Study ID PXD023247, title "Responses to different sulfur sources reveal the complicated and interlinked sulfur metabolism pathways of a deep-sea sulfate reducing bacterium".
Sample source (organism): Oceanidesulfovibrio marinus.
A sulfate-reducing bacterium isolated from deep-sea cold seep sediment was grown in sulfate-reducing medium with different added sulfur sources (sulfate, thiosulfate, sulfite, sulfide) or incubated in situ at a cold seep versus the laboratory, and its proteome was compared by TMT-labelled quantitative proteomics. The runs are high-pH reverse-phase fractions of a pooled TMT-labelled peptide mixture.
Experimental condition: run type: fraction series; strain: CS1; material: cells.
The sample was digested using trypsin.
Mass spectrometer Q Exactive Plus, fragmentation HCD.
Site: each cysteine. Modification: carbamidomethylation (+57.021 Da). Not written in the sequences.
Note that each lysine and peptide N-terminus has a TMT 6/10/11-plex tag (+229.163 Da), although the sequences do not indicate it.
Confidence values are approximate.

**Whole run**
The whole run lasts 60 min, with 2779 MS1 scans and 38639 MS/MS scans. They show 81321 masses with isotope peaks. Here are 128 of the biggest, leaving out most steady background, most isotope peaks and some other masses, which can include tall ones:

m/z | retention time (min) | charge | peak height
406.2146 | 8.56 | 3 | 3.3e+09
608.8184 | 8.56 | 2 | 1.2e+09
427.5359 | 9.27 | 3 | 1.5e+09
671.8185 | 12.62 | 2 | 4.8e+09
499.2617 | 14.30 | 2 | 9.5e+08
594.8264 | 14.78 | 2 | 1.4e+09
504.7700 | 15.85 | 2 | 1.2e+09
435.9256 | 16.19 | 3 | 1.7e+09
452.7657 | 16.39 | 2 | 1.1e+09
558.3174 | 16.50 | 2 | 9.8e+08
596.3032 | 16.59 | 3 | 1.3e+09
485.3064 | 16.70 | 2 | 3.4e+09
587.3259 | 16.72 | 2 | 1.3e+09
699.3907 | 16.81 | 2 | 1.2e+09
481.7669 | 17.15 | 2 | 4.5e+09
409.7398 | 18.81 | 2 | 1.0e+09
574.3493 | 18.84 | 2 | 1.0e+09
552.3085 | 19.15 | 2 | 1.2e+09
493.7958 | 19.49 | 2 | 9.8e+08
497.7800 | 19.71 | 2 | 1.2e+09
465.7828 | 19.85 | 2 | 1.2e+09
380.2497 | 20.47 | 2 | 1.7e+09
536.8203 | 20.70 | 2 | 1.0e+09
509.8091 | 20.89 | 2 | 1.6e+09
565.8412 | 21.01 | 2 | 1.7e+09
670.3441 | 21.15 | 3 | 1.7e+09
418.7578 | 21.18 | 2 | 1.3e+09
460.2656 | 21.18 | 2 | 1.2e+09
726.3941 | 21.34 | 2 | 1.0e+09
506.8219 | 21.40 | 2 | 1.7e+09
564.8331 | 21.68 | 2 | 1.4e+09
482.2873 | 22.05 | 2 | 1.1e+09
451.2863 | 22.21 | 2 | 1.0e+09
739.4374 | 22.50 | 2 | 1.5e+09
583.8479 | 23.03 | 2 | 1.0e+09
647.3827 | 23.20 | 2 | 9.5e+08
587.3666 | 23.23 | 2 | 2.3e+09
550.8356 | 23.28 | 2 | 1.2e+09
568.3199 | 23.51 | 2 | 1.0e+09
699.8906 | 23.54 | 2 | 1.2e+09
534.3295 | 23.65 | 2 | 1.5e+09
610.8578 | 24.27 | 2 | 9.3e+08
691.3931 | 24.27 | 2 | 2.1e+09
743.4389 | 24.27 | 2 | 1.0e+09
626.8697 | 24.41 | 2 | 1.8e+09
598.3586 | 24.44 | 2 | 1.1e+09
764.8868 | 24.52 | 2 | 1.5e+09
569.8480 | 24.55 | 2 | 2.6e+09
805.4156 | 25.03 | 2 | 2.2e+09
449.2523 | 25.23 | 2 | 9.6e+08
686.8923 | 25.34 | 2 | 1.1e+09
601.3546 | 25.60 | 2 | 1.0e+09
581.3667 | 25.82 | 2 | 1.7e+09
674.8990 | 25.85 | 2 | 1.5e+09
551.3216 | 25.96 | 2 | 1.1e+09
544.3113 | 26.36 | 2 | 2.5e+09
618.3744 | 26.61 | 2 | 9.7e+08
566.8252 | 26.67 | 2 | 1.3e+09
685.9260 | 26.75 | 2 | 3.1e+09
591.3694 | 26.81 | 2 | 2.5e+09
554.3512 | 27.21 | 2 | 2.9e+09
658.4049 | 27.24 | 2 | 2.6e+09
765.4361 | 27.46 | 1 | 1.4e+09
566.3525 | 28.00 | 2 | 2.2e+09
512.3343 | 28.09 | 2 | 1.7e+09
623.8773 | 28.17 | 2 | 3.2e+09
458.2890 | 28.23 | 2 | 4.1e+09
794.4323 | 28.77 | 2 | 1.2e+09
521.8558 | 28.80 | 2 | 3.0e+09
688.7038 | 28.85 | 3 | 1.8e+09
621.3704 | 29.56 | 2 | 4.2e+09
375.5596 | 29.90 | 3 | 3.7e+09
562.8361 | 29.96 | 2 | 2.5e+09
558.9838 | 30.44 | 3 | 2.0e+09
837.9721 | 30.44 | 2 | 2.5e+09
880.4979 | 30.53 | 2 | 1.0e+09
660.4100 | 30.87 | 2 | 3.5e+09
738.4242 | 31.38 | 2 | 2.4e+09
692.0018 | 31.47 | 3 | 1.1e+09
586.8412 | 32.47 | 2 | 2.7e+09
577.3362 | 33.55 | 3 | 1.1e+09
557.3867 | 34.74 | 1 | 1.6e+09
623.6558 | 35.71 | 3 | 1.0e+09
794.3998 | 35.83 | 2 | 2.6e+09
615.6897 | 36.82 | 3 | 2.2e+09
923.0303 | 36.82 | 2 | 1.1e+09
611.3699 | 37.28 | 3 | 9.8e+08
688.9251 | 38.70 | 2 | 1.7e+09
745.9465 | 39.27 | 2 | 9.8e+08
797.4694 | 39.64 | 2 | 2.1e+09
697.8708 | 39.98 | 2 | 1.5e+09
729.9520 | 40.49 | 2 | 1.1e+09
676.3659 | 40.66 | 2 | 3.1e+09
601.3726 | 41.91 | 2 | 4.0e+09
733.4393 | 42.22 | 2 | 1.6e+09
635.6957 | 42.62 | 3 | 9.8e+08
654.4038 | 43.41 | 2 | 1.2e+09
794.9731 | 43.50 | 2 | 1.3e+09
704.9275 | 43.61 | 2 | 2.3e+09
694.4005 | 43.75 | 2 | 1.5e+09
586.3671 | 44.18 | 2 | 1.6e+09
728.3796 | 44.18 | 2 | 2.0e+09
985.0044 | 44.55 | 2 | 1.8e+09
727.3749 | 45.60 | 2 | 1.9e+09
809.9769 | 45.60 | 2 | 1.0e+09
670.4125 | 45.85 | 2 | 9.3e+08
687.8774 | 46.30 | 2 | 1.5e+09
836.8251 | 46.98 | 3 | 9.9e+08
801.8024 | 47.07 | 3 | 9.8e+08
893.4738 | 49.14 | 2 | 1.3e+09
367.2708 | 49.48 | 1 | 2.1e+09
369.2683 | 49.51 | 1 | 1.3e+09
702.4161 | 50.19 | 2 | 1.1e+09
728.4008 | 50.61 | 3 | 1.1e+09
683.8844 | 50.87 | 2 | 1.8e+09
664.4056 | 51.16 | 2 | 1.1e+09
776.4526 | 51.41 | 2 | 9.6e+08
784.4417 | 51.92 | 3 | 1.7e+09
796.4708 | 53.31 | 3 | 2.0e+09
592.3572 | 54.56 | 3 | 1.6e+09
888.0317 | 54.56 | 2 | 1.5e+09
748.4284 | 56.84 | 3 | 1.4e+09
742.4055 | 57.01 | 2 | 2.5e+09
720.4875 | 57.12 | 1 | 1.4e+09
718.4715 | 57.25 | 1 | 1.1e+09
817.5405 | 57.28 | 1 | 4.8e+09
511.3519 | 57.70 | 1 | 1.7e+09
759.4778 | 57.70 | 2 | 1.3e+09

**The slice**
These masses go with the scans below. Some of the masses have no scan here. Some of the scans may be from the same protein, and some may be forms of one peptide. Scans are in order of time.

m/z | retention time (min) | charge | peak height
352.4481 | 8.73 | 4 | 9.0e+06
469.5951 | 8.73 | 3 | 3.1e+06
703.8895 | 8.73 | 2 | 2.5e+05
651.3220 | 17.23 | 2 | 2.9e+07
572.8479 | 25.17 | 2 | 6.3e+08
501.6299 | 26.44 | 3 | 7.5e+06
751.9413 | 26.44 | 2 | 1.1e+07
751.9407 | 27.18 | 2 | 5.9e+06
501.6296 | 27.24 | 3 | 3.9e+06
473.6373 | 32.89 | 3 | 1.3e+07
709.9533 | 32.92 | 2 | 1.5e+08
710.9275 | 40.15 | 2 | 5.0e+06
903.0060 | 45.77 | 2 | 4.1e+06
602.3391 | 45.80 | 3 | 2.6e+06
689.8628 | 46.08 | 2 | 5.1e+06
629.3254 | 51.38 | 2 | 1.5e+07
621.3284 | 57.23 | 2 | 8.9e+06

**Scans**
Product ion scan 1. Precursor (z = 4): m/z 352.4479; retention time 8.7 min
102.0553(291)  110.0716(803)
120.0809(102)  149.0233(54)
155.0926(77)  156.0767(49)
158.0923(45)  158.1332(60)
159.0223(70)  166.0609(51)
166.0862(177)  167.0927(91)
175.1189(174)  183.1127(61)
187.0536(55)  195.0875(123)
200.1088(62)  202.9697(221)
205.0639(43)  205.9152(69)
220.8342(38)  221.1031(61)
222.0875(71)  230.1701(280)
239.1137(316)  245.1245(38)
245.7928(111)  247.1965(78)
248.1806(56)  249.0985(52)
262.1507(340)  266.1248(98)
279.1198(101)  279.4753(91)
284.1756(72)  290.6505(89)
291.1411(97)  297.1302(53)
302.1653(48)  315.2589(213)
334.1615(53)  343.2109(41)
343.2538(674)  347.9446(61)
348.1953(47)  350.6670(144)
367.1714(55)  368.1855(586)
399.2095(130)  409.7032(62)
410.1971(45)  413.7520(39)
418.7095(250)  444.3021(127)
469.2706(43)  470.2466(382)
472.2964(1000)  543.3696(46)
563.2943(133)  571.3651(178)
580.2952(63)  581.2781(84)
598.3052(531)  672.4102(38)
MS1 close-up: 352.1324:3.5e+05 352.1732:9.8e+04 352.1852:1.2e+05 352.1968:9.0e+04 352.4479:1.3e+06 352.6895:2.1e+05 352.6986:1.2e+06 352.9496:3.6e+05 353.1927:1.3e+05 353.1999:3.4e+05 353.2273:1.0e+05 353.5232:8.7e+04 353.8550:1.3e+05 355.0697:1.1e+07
Proposed peptide: IEVTHQAHSR
Assignment confidence: 0.99
Could also be: none in contention
Assignments: 102.0553 imm(E) | 110.0716 imm(H) | 158.0923 y1-NH3 | 175.1189 y1 | 200.1088 y3^2 | 221.1031 internal TH-H2O | 230.1701 tag ion | 239.1137 internal TH | 245.1245 y2-NH3 | 245.7928 y6^3 | 262.1507 y2 | 266.1248 internal HQ | 279.4753 y7^3 | 290.6505 y5-H2O^2 | 291.1411 y5-NH3^2 | 315.2589 a1 | 343.2538 b1 | 347.9446 parent-H2O^4 | 348.1953 parent-H2O^4+i | 367.1714 internal THQ | 368.1855 y6^2 | 399.2095 y3 | 409.7032 y7-H2O^2 | 410.1971 y7-NH3^2 | 418.7095 y7^2 | 444.3021 a2 | 469.2706 b6^2 | 470.2466 y4 | 472.2964 b2 | 543.3696 a3 | 571.3651 b3 | 580.2952 y5-H2O | 581.2781 y5-NH3 | 598.3052 y5 | 672.4102 b4

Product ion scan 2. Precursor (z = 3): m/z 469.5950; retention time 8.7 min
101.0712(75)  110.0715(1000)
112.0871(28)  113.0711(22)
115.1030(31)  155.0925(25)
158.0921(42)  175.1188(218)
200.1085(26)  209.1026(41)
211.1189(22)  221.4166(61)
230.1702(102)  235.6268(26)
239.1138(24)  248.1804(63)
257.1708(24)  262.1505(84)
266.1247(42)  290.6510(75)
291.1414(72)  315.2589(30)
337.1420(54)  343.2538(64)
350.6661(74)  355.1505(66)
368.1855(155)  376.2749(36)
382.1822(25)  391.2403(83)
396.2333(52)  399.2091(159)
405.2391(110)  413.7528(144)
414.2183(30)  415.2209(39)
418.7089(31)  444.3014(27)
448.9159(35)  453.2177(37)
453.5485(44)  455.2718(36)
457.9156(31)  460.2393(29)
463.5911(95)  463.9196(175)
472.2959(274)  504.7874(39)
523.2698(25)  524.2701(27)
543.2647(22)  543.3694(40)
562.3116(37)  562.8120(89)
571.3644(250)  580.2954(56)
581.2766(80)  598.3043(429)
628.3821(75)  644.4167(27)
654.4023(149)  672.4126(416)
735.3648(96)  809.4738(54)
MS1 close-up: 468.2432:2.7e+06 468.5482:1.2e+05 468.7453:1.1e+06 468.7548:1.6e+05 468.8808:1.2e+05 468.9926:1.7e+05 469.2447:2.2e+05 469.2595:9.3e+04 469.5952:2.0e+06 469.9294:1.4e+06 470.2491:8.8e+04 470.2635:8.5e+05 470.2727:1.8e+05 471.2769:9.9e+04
The same neutral mass as scan 1, in a different charge state and at about the same time. Recurring here: that scan's b4, y1, y2, y3, y3^2, y5, y6^2 and y7^2.
Proposed peptide: IEVTHQAHSR
Assignment confidence: 0.99
Could also be: none in contention
Assignments: 101.0712 imm(Q) | 110.0715 imm(H) | 112.0871 imm(R-NH3) | 158.0921 y1-NH3 | 175.1188 y1 | 200.1085 y3^2 | 209.1026 internal AH | 211.1189 internal TH-CO | 230.1702 tag ion | 235.6268 y4^2 | 239.1138 internal TH | 262.1505 y2 | 266.1247 internal HQ | 290.6510 y5-H2O^2 | 291.1414 y5-NH3^2 | 315.2589 a1 | 343.2538 b1 | 368.1855 y6^2 | 382.1822 y3-NH3 | 396.2333 b5-H2O^2 | 399.2091 y3 | 405.2391 b5^2 | 418.7089 y7^2 | 444.3014 a2 | 453.2177 y4-NH3 | 463.5911 parent-H2O^3 | 463.9196 parent-NH3^3 | 472.2959 b2 | 504.7874 b7^2 | 543.3694 a3 | 571.3644 b3 | 580.2954 y5-H2O | 581.2766 y5-NH3 | 598.3043 y5 | 644.4167 a4 | 654.4023 b4-H2O | 672.4126 b4 | 735.3648 y6 | 809.4738 b5

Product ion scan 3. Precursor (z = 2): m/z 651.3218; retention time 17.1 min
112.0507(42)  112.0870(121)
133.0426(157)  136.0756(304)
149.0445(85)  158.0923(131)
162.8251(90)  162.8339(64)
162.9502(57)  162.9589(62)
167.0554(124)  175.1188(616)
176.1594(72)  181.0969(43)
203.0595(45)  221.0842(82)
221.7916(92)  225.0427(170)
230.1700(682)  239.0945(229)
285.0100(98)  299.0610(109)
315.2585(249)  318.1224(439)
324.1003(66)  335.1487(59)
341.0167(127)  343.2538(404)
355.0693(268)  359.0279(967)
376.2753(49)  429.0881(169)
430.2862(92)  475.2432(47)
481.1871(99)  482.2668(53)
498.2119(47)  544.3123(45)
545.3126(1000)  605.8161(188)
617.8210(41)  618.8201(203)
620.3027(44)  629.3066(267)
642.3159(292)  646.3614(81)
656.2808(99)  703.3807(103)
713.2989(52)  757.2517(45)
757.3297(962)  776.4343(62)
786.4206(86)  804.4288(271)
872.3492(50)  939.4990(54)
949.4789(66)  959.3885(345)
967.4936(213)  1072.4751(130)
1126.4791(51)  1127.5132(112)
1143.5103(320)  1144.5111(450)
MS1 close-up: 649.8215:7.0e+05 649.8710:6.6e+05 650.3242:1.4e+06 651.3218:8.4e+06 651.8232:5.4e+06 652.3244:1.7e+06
Proposed peptide: LSDTGTYCR
Assignment confidence: 0.99
Could also be: none in contention
Assignments: 112.0870 imm(R-NH3) | 133.0426 imm(C(cam)) | 136.0756 imm(Y) | 158.0923 y1-NH3 | 175.1188 y1 | 230.1700 tag ion | 315.2585 a1 | 318.1224 y2-NH3 | 324.1003 internal YC | 335.1487 y2 | 343.2538 b1 | 430.2862 b2 | 481.1871 y3-NH3 | 498.2119 y3 | 545.3126 b3 | 642.3159 parent-H2O^2 | 646.3614 b4 | 656.2808 y5 | 703.3807 b5 | 757.3297 y6 | 776.4343 a6 | 786.4206 b6-H2O | 804.4288 b6 | 872.3492 y7 | 939.4990 a7 | 949.4789 b7-H2O | 959.3885 y8 | 967.4936 b7 | 1127.5132 b8

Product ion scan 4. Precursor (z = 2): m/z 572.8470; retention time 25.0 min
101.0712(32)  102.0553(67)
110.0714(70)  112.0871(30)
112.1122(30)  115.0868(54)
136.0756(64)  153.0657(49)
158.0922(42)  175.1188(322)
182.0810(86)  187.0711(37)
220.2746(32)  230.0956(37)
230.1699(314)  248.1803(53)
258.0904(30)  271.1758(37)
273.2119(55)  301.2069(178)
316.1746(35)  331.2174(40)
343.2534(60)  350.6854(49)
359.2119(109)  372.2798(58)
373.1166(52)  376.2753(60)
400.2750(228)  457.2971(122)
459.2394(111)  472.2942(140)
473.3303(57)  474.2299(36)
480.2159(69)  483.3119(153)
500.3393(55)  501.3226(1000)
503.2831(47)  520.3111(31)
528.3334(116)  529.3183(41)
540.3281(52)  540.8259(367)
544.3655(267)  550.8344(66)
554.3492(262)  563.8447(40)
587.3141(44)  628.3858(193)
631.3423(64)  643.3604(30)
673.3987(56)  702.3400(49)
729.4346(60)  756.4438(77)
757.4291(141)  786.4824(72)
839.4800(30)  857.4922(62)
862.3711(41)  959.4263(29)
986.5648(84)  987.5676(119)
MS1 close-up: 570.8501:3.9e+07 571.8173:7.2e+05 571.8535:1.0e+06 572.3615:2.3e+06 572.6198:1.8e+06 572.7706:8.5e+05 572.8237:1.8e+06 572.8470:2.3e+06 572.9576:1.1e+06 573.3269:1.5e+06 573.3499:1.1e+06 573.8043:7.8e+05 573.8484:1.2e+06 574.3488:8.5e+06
Proposed peptide: EIGVQTIR
Assignment confidence: 0.99
Could also be: none in contention
Assignments: 101.0712 imm(Q) | 102.0553 imm(E) | 112.0871 imm(R-NH3) | 158.0922 y1-NH3 | 175.1188 y1 | 230.1699 tag ion | 271.1758 y2-NH3 | 331.2174 a1 | 359.2119 b1 | 472.2942 b2 | 501.3226 a3 | 529.3183 b3 | 563.8447 parent-H2O^2 | 628.3858 b4 | 673.3987 y6 | 756.4438 b5 | 786.4824 y7 | 839.4800 b6-H2O | 857.4922 b6

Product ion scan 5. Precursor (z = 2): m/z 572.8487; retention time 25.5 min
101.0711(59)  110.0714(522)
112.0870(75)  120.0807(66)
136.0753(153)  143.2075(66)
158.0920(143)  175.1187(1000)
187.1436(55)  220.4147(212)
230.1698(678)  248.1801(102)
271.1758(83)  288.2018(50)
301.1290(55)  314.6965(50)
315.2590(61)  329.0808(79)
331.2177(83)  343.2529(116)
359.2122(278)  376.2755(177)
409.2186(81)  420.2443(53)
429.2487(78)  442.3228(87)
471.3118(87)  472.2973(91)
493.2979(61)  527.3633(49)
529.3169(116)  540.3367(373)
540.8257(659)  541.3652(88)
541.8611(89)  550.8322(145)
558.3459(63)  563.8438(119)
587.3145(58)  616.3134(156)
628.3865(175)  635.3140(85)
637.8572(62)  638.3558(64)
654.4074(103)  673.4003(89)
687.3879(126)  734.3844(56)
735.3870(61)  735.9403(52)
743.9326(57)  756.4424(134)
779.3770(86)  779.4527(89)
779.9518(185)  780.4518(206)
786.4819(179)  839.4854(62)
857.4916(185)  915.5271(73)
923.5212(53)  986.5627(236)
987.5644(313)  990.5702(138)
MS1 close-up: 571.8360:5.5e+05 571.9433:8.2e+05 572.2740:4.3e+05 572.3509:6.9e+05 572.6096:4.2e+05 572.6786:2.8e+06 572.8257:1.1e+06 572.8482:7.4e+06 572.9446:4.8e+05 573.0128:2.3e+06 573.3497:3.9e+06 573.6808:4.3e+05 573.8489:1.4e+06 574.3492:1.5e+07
The same precursor as scan 4. Shared peaks include that scan's b2, b3, b4, b5, b6, y1, y6 and y7.
Proposed peptide: EIGVQTIR
Assignment confidence: 0.99
Could also be: none in contention
Assignments: 101.0711 imm(Q) | 112.0870 imm(R-NH3) | 158.0920 y1-NH3 | 175.1187 y1 | 230.1698 tag ion | 271.1758 y2-NH3 | 288.2018 y2 | 331.2177 a1 | 359.2122 b1 | 472.2973 b2 | 529.3169 b3 | 563.8438 parent-H2O^2 | 628.3865 b4 | 673.4003 y6 | 756.4424 b5 | 786.4819 y7 | 839.4854 b6-H2O | 857.4916 b6

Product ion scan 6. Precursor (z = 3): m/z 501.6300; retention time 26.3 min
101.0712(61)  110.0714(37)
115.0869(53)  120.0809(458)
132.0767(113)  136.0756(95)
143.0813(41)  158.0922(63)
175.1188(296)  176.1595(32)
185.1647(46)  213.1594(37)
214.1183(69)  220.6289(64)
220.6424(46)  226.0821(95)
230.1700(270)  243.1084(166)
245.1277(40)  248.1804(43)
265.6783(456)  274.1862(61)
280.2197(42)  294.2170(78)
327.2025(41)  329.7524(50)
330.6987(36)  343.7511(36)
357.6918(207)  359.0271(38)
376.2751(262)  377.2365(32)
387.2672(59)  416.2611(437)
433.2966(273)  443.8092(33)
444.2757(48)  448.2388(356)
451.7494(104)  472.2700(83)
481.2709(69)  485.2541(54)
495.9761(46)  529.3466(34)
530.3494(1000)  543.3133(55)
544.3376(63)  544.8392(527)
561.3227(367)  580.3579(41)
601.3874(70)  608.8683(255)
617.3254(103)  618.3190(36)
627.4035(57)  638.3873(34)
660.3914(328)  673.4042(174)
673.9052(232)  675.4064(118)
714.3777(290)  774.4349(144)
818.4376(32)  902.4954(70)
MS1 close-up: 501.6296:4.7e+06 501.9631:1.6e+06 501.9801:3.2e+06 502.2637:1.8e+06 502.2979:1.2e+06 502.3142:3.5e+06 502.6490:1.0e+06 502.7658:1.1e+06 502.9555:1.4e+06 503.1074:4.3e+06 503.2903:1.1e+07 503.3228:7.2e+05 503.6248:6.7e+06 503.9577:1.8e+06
Proposed peptide: W(diox)IVNQAPGK
Assignment confidence: 0.90
Could also be: none in contention
Assignments: 101.0712 imm(Q) | 230.1700 tag ion | 265.6783 y3^2 | 327.2025 internal IVN | 376.2751 y1 | 433.2966 y2 | 448.2388 b1 | 530.3494 y3 | 543.3133 b2-H2O | 561.3227 b2 | 601.3874 y4 | 660.3914 b3 | 774.4349 b4 | 902.4954 b5

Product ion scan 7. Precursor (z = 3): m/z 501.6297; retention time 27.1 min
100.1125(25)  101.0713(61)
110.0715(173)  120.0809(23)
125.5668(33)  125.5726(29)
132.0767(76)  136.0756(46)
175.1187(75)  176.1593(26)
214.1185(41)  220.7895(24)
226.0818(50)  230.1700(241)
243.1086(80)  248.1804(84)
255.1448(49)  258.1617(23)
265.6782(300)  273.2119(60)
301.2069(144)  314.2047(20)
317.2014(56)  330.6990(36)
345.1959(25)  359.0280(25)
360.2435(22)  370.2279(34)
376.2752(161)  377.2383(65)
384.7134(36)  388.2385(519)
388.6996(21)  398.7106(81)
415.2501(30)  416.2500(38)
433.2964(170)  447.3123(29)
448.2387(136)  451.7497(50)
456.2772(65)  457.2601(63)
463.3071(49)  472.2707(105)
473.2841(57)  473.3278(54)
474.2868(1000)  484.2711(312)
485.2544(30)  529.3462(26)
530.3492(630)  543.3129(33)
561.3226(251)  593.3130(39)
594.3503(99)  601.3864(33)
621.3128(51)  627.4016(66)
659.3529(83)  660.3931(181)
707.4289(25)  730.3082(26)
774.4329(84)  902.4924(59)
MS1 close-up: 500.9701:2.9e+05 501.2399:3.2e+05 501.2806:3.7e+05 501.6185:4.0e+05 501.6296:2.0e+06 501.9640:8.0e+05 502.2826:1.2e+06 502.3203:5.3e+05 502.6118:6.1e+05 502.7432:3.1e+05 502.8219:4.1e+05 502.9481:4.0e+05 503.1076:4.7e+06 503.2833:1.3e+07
The same precursor as scan 6. Recurring here: that scan's b3, b4, b5, y1, y2, y3, y3^2 and y4.
Proposed peptide: W(diox)IVNQAPGK
Assignment confidence: 0.90
Could also be: none in contention
Assignments: 101.0713 imm(Q) | 230.1700 tag ion | 265.6782 y3^2 | 376.2752 y1 | 433.2964 y2 | 448.2387 b1 | 530.3492 y3 | 543.3129 b2-H2O | 561.3226 b2 | 601.3864 y4 | 660.3931 b3 | 774.4329 b4 | 902.4924 b5

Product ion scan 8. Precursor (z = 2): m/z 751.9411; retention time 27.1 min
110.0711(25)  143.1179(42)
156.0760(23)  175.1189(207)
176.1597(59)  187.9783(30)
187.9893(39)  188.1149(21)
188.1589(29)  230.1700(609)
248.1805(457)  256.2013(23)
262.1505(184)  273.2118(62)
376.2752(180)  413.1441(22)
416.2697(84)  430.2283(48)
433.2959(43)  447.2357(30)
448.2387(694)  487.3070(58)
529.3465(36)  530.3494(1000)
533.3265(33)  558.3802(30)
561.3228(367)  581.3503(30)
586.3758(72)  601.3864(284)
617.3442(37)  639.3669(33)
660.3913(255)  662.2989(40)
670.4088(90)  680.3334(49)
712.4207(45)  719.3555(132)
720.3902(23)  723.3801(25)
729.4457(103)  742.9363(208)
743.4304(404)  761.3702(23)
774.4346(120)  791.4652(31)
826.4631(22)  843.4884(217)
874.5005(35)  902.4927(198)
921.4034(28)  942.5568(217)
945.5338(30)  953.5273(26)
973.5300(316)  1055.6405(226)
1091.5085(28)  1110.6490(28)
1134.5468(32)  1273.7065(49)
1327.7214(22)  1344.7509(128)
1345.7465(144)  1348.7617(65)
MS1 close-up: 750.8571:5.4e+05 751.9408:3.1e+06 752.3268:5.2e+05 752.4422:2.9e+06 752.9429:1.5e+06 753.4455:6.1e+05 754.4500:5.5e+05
Same neutral mass as scan 7, at another charge and at about the same time. Recurring here: that scan's b2, b3, b4, b5, y1, y2, y3 and y4.
Proposed peptide: W(diox)IVNQAPGK
Assignment confidence: 0.90
Could also be: none in contention
Assignments: 230.1700 tag ion | 376.2752 y1 | 416.2697 y2-NH3 | 433.2959 y2 | 448.2387 b1 | 530.3494 y3 | 533.3265 a2 | 561.3228 b2 | 601.3864 y4 | 660.3913 b3 | 712.4207 y5-NH3 | 729.4457 y5 | 742.9363 parent-H2O^2 | 743.4304 parent-NH3^2 | 774.4346 b4 | 826.4631 y6-NH3 | 843.4884 y6 | 874.5005 a5 | 902.4927 b5 | 942.5568 y7 | 945.5338 a6 | 973.5300 b6 | 1055.6405 y8

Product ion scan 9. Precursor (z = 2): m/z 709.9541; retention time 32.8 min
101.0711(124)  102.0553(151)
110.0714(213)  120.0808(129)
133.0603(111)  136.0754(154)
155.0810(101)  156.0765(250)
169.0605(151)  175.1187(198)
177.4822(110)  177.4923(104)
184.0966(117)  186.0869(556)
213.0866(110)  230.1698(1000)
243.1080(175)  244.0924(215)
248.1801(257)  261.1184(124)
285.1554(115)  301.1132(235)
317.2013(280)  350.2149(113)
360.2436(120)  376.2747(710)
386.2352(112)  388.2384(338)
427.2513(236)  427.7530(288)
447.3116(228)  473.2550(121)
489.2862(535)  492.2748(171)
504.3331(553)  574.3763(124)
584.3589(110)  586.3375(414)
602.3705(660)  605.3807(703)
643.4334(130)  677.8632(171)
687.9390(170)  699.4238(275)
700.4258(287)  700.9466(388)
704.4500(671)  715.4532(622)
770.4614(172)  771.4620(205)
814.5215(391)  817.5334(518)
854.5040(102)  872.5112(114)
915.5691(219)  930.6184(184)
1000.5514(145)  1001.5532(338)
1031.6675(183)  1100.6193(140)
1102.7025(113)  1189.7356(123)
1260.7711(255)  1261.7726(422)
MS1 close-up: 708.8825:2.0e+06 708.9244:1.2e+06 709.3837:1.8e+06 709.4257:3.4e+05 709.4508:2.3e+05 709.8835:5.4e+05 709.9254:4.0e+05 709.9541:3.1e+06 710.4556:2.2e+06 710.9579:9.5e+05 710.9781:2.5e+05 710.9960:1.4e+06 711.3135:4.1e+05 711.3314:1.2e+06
Proposed peptide: SATIIVTGAK
Assignment confidence: 0.99
Could also be: none in contention
Assignments: 230.1698 tag ion | 317.2013 b1 | 360.2436 a2 | 376.2747 y1 | 388.2384 b2 | 447.3116 y2 | 489.2862 b3 | 504.3331 y3 | 574.3763 a4 | 584.3589 b4-H2O | 602.3705 b4 | 605.3807 y4 | 700.9466 parent-H2O^2 | 704.4500 y5 | 715.4532 b5 | 814.5215 b6 | 817.5334 y6 | 915.5691 b7 | 930.6184 y7 | 1031.6675 y8 | 1102.7025 y9

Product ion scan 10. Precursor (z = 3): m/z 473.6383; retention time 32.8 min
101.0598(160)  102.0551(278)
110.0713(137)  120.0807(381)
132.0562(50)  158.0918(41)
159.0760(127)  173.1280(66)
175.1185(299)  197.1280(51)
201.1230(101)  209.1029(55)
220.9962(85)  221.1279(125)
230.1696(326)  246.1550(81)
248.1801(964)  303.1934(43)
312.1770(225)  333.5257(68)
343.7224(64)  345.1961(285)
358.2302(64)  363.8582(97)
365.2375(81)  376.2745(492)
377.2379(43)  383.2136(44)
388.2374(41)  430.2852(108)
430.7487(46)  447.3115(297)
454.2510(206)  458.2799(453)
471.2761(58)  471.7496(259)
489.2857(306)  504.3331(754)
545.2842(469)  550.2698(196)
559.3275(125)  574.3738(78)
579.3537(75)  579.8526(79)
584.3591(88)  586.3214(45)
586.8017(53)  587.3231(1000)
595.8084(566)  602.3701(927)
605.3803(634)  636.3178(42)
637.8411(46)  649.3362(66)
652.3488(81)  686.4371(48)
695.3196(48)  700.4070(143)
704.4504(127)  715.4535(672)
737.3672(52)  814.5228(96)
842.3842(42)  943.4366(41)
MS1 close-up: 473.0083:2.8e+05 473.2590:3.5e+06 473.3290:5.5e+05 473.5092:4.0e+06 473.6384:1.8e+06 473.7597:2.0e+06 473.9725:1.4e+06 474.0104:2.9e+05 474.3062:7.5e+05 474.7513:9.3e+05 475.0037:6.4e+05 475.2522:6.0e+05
Same neutral mass as scan 9, in a different charge state and at about the same time. Shared peaks include scan 9's b4, b5, b6, y1, y2, y3, y4 and y5.
Proposed peptide: SATIIVTGAK
Assignment confidence: 0.99
Could also be: none in contention
Assignments: 230.1696 tag ion | 303.1934 y4^2 | 343.7224 y5-H2O^2 | 376.2745 y1 | 388.2374 b2 | 430.2852 y2-NH3 | 447.3115 y2 | 471.2761 b3-H2O | 489.2857 b3 | 504.3331 y3 | 574.3738 a4 | 584.3591 b4-H2O | 602.3701 b4 | 605.3803 y4 | 686.4371 y5-H2O | 704.4504 y5 | 715.4535 b5 | 814.5228 b6

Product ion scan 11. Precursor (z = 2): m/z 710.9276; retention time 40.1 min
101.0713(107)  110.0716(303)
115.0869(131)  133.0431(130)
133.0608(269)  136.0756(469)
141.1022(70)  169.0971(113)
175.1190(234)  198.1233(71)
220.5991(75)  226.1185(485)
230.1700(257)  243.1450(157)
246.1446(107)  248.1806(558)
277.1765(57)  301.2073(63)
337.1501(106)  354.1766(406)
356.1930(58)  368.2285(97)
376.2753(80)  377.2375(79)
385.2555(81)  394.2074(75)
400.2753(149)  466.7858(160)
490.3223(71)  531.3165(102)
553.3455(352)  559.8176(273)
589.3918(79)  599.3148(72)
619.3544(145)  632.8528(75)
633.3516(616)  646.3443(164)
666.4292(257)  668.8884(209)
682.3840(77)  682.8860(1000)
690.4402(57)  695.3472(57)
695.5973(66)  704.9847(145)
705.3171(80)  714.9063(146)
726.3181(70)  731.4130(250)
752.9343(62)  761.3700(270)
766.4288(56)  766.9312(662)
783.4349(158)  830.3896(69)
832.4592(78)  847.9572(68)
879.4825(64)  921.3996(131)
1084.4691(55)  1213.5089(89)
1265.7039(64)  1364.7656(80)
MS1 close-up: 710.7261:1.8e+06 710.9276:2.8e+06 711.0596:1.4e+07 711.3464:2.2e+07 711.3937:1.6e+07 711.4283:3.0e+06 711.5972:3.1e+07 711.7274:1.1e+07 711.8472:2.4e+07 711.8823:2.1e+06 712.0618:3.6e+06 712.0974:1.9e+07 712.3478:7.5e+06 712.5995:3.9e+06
Proposed peptide: FLVTPEEK
Assignment confidence: 0.90
Could also be: none in contention
Assignments: 230.1700 tag ion | 376.2753 y1 | 377.2375 b1 | 490.3223 b2 | 589.3918 b3 | 690.4402 b4 | 731.4130 y4 | 832.4592 y5

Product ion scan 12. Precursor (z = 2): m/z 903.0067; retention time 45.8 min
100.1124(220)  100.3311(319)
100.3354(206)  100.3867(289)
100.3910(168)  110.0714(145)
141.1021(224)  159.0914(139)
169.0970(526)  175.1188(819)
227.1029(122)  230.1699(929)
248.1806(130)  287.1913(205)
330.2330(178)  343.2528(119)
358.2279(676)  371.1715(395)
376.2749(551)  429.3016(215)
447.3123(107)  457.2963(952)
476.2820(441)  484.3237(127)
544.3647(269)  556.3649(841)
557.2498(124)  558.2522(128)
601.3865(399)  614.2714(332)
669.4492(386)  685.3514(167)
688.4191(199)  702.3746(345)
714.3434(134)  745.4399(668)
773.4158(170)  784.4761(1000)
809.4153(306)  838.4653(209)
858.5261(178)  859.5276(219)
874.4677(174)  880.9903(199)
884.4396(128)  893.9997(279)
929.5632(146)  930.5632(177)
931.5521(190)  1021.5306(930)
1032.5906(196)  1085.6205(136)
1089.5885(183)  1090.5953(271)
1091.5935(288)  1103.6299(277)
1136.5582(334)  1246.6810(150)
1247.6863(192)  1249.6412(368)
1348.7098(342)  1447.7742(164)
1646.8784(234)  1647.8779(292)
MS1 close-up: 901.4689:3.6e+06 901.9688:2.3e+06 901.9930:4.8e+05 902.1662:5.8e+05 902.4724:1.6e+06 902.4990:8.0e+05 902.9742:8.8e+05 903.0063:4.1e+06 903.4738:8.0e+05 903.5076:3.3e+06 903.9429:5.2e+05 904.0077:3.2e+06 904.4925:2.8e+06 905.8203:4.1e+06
Proposed peptide: GAVVIDFTAPESTIR
Assignment confidence: 0.99
Could also be: none in contention
Assignments: 141.1021 internal AP-CO | 169.0970 internal AP | 175.1188 y1 | 227.1029 internal PE | 230.1699 tag ion | 287.1913 b1 | 330.2330 a2 | 358.2279 b2 | 429.3016 a3 | 457.2963 b3 | 476.2820 y4 | 556.3649 b4 | 669.4492 b5 | 685.3514 y6-NH3 | 702.3746 y6 | 773.4158 y7 | 784.4761 b6 | 874.4677 y8 | 893.9997 parent-H2O^2 | 931.5521 b7 | 1021.5306 y9 | 1032.5906 b8 | 1085.6205 b9-H2O | 1103.6299 b9 | 1136.5582 y10 | 1249.6412 y11 | 1348.7098 y12 | 1447.7742 y13

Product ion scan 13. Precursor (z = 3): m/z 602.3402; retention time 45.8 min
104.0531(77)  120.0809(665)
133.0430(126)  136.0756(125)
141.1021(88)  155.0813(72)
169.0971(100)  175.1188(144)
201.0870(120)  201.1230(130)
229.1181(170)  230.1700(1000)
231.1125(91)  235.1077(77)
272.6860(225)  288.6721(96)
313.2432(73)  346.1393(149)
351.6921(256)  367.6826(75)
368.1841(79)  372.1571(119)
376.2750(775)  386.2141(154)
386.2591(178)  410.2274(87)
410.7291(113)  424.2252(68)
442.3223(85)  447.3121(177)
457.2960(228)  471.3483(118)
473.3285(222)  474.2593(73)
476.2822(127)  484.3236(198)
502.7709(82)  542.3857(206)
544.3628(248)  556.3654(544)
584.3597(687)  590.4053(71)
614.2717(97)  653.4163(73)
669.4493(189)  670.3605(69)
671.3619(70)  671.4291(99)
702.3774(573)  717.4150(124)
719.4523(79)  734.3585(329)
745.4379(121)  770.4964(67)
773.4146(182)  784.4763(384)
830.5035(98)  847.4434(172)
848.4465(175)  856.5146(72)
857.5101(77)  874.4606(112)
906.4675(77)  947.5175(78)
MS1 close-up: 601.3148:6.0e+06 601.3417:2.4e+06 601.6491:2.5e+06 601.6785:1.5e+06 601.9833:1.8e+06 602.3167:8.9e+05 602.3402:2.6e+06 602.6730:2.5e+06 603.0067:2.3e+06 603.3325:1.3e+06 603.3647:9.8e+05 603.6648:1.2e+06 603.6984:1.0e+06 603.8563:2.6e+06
The same neutral mass as scan 12, at another charge and at about the same time. Recurring here: that scan's b4, b5, b6, y1, y4, y6, y7 and y8.
Proposed peptide: GAVVIDFTAPESTIR
Assignment confidence: 0.98
Could also be: none in contention
Assignments: 120.0809 imm(F) | 175.1188 y1 | 230.1700 tag ion | 351.6921 y6^2 | 457.2960 b3 | 476.2822 y4 | 556.3654 b4 | 669.4493 b5 | 702.3774 y6 | 773.4146 y7 | 784.4763 b6 | 874.4606 y8

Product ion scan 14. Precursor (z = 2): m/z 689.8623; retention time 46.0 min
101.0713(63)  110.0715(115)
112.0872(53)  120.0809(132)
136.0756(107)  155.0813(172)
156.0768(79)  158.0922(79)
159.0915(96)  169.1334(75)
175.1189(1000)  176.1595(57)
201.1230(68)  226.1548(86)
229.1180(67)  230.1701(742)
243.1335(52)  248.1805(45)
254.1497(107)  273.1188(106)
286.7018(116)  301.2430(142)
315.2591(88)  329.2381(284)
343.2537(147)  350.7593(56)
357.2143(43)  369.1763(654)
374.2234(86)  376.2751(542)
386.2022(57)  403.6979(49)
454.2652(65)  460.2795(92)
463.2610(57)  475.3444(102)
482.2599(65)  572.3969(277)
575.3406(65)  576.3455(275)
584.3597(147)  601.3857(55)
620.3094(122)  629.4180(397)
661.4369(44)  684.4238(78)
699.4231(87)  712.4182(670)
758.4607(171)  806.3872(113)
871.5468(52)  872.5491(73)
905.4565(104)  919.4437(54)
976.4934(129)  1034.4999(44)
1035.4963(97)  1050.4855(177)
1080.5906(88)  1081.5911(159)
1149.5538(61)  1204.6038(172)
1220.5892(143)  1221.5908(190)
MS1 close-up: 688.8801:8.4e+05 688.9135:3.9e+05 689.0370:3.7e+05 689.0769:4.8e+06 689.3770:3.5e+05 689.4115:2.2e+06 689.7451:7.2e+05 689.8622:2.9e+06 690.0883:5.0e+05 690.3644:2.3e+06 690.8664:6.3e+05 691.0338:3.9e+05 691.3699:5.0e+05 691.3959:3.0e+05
Proposed peptide: VMCWVALDR
Assignment confidence: 0.99
Could also be: none in contention
Assignments: 112.0872 imm(R-NH3) | 158.0922 y1-NH3 | 159.0915 imm(W) | 175.1189 y1 | 230.1701 tag ion | 273.1188 y2-NH3 | 301.2430 a1 | 329.2381 b1 | 386.2022 y3-NH3 | 460.2795 b2 | 620.3094 b3 | 806.3872 b4 | 905.4565 b5 | 919.4437 y7 | 976.4934 b6 | 1050.4855 y8 | 1204.6038 b8

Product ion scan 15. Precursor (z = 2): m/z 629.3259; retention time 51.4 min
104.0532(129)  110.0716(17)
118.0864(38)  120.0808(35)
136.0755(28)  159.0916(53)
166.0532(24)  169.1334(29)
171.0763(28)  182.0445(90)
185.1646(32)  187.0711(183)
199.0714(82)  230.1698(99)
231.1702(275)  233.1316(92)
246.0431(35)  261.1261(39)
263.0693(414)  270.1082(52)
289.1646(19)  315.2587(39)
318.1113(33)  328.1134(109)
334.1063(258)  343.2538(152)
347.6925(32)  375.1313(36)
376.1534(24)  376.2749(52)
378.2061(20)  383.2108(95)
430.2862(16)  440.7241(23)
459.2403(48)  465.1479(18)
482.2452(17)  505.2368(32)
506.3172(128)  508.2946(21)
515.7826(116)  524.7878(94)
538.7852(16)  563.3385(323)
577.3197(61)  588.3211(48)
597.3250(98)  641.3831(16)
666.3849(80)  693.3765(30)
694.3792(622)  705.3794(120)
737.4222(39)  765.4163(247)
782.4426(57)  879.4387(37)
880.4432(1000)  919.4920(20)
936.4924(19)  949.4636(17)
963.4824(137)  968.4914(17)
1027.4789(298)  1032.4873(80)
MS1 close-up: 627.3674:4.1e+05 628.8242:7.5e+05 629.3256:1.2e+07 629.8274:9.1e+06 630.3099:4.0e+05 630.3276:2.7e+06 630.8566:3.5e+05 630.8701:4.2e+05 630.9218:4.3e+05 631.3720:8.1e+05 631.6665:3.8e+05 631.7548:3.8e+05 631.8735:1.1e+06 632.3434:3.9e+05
Proposed peptide: LYGMADM(ox)LV
Assignment confidence: 0.99
Could also be: none in contention
Assignments: 104.0532 imm(M) | 118.0864 y1 | 136.0755 imm(Y) | 187.0711 internal AD | 230.1698 tag ion | 231.1702 y2 | 233.1316 internal M(ox)L-CO | 261.1261 internal M(ox)L | 263.0693 internal DM(ox) | 315.2587 a1 | 318.1113 internal MAD | 334.1063 internal ADM(ox) | 343.2538 b1 | 375.1313 internal GMAD | 376.1534 internal DM(ox)L | 378.2061 y3 | 465.1479 internal MADM(ox) | 506.3172 b2 | 563.3385 b3 | 597.3250 parent-CH4SO^2 | 666.3849 a4 | 694.3792 b4 | 737.4222 a5 | 765.4163 b5 | 880.4432 b6 | 963.4824 b7-CH4SO | 1027.4789 b7

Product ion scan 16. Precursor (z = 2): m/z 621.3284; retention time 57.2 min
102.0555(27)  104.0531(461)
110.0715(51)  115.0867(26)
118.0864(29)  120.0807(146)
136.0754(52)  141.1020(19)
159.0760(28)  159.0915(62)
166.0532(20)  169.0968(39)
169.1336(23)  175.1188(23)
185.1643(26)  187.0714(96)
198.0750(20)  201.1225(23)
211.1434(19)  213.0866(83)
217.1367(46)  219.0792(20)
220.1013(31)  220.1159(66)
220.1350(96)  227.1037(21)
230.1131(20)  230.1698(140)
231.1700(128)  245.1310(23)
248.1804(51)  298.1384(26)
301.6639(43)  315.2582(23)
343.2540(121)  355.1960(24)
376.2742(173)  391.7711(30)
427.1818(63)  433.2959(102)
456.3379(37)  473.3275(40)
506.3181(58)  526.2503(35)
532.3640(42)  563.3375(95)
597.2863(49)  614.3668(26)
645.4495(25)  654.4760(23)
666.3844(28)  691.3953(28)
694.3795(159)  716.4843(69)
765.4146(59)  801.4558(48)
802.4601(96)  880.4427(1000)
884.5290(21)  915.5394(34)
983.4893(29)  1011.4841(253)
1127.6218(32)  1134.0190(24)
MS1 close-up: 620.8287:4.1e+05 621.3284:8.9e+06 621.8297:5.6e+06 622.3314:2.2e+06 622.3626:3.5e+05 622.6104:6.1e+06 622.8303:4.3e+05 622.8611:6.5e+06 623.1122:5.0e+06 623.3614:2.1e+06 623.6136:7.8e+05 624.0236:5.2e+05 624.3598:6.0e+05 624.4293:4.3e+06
Against scan 15, the neutral mass is about 16.00 Da lighter. Recurring here: that scan's b1, b2, b3, b4, b5, b6, y1 and y2. Shifted by that mass: scan 15's b7 to 1011.4841.
Proposed peptide: LYGMADMLV
Assignment confidence: 0.99
Could also be: none in contention
Assignments: 104.0531 imm(M) | 118.0864 y1 | 136.0754 imm(Y) | 159.0760 internal AD-CO | 187.0714 internal AD | 217.1367 internal ML-CO | 230.1698 tag ion | 231.1700 y2 | 245.1310 internal ML | 315.2582 a1 | 343.2540 b1 | 506.3181 b2 | 563.3375 b3 | 666.3844 a4 | 694.3795 b4 | 765.4146 b5 | 880.4427 b6 | 983.4893 a7 | 1011.4841 b7

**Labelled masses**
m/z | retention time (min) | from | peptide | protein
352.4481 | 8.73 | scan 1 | IEVTHQAHSR | dapB
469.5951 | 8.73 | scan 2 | IEVTHQAHSR | dapB
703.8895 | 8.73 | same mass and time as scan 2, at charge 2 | IEVTHQAHSR | dapB
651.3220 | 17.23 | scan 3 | LSDTGTYCR | dapB
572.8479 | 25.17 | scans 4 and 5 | EIGVQTIR | dapB
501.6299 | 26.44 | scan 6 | W(diox)IVNQAPGK | dapB
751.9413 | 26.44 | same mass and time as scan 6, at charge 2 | W(diox)IVNQAPGK | dapB
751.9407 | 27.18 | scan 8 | W(diox)IVNQAPGK | dapB
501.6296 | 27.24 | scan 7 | W(diox)IVNQAPGK | dapB
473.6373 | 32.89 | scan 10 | SATIIVTGAK | dapB
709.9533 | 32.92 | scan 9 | SATIIVTGAK | dapB
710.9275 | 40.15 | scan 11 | FLVTPEEK | Glycoside hydrolase family 15 protein (A0A6P1ZP94)
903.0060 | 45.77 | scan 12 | GAVVIDFTAPESTIR | dapB
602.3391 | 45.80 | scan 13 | GAVVIDFTAPESTIR | dapB
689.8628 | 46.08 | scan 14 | VMCWVALDR | Glycoside hydrolase family 15 protein (A0A6P1ZP94)
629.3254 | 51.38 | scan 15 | LYGMADM(ox)LV | dapB
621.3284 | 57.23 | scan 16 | LYGMADMLV | dapB

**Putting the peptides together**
- Scans 1, 2, 3, 4, 5, 6, 7, 8, 9, 10, 12, 13, 15 and 16: 7 peptides of 4-hydroxy-tetrahydrodipicolinate reductase (dapB, A0ABX6NEU1). These scans cover residues 2-11, 63-77, 176-184, 195-202, 221-230 and 243-260 of its 260 residues.
- Scans 11 and 14: 2 peptides of Glycoside hydrolase family 15 protein (DQK91_05160, A0A6P1ZP94). These scans cover residues 55-62 and 414-422 of its 610 residues.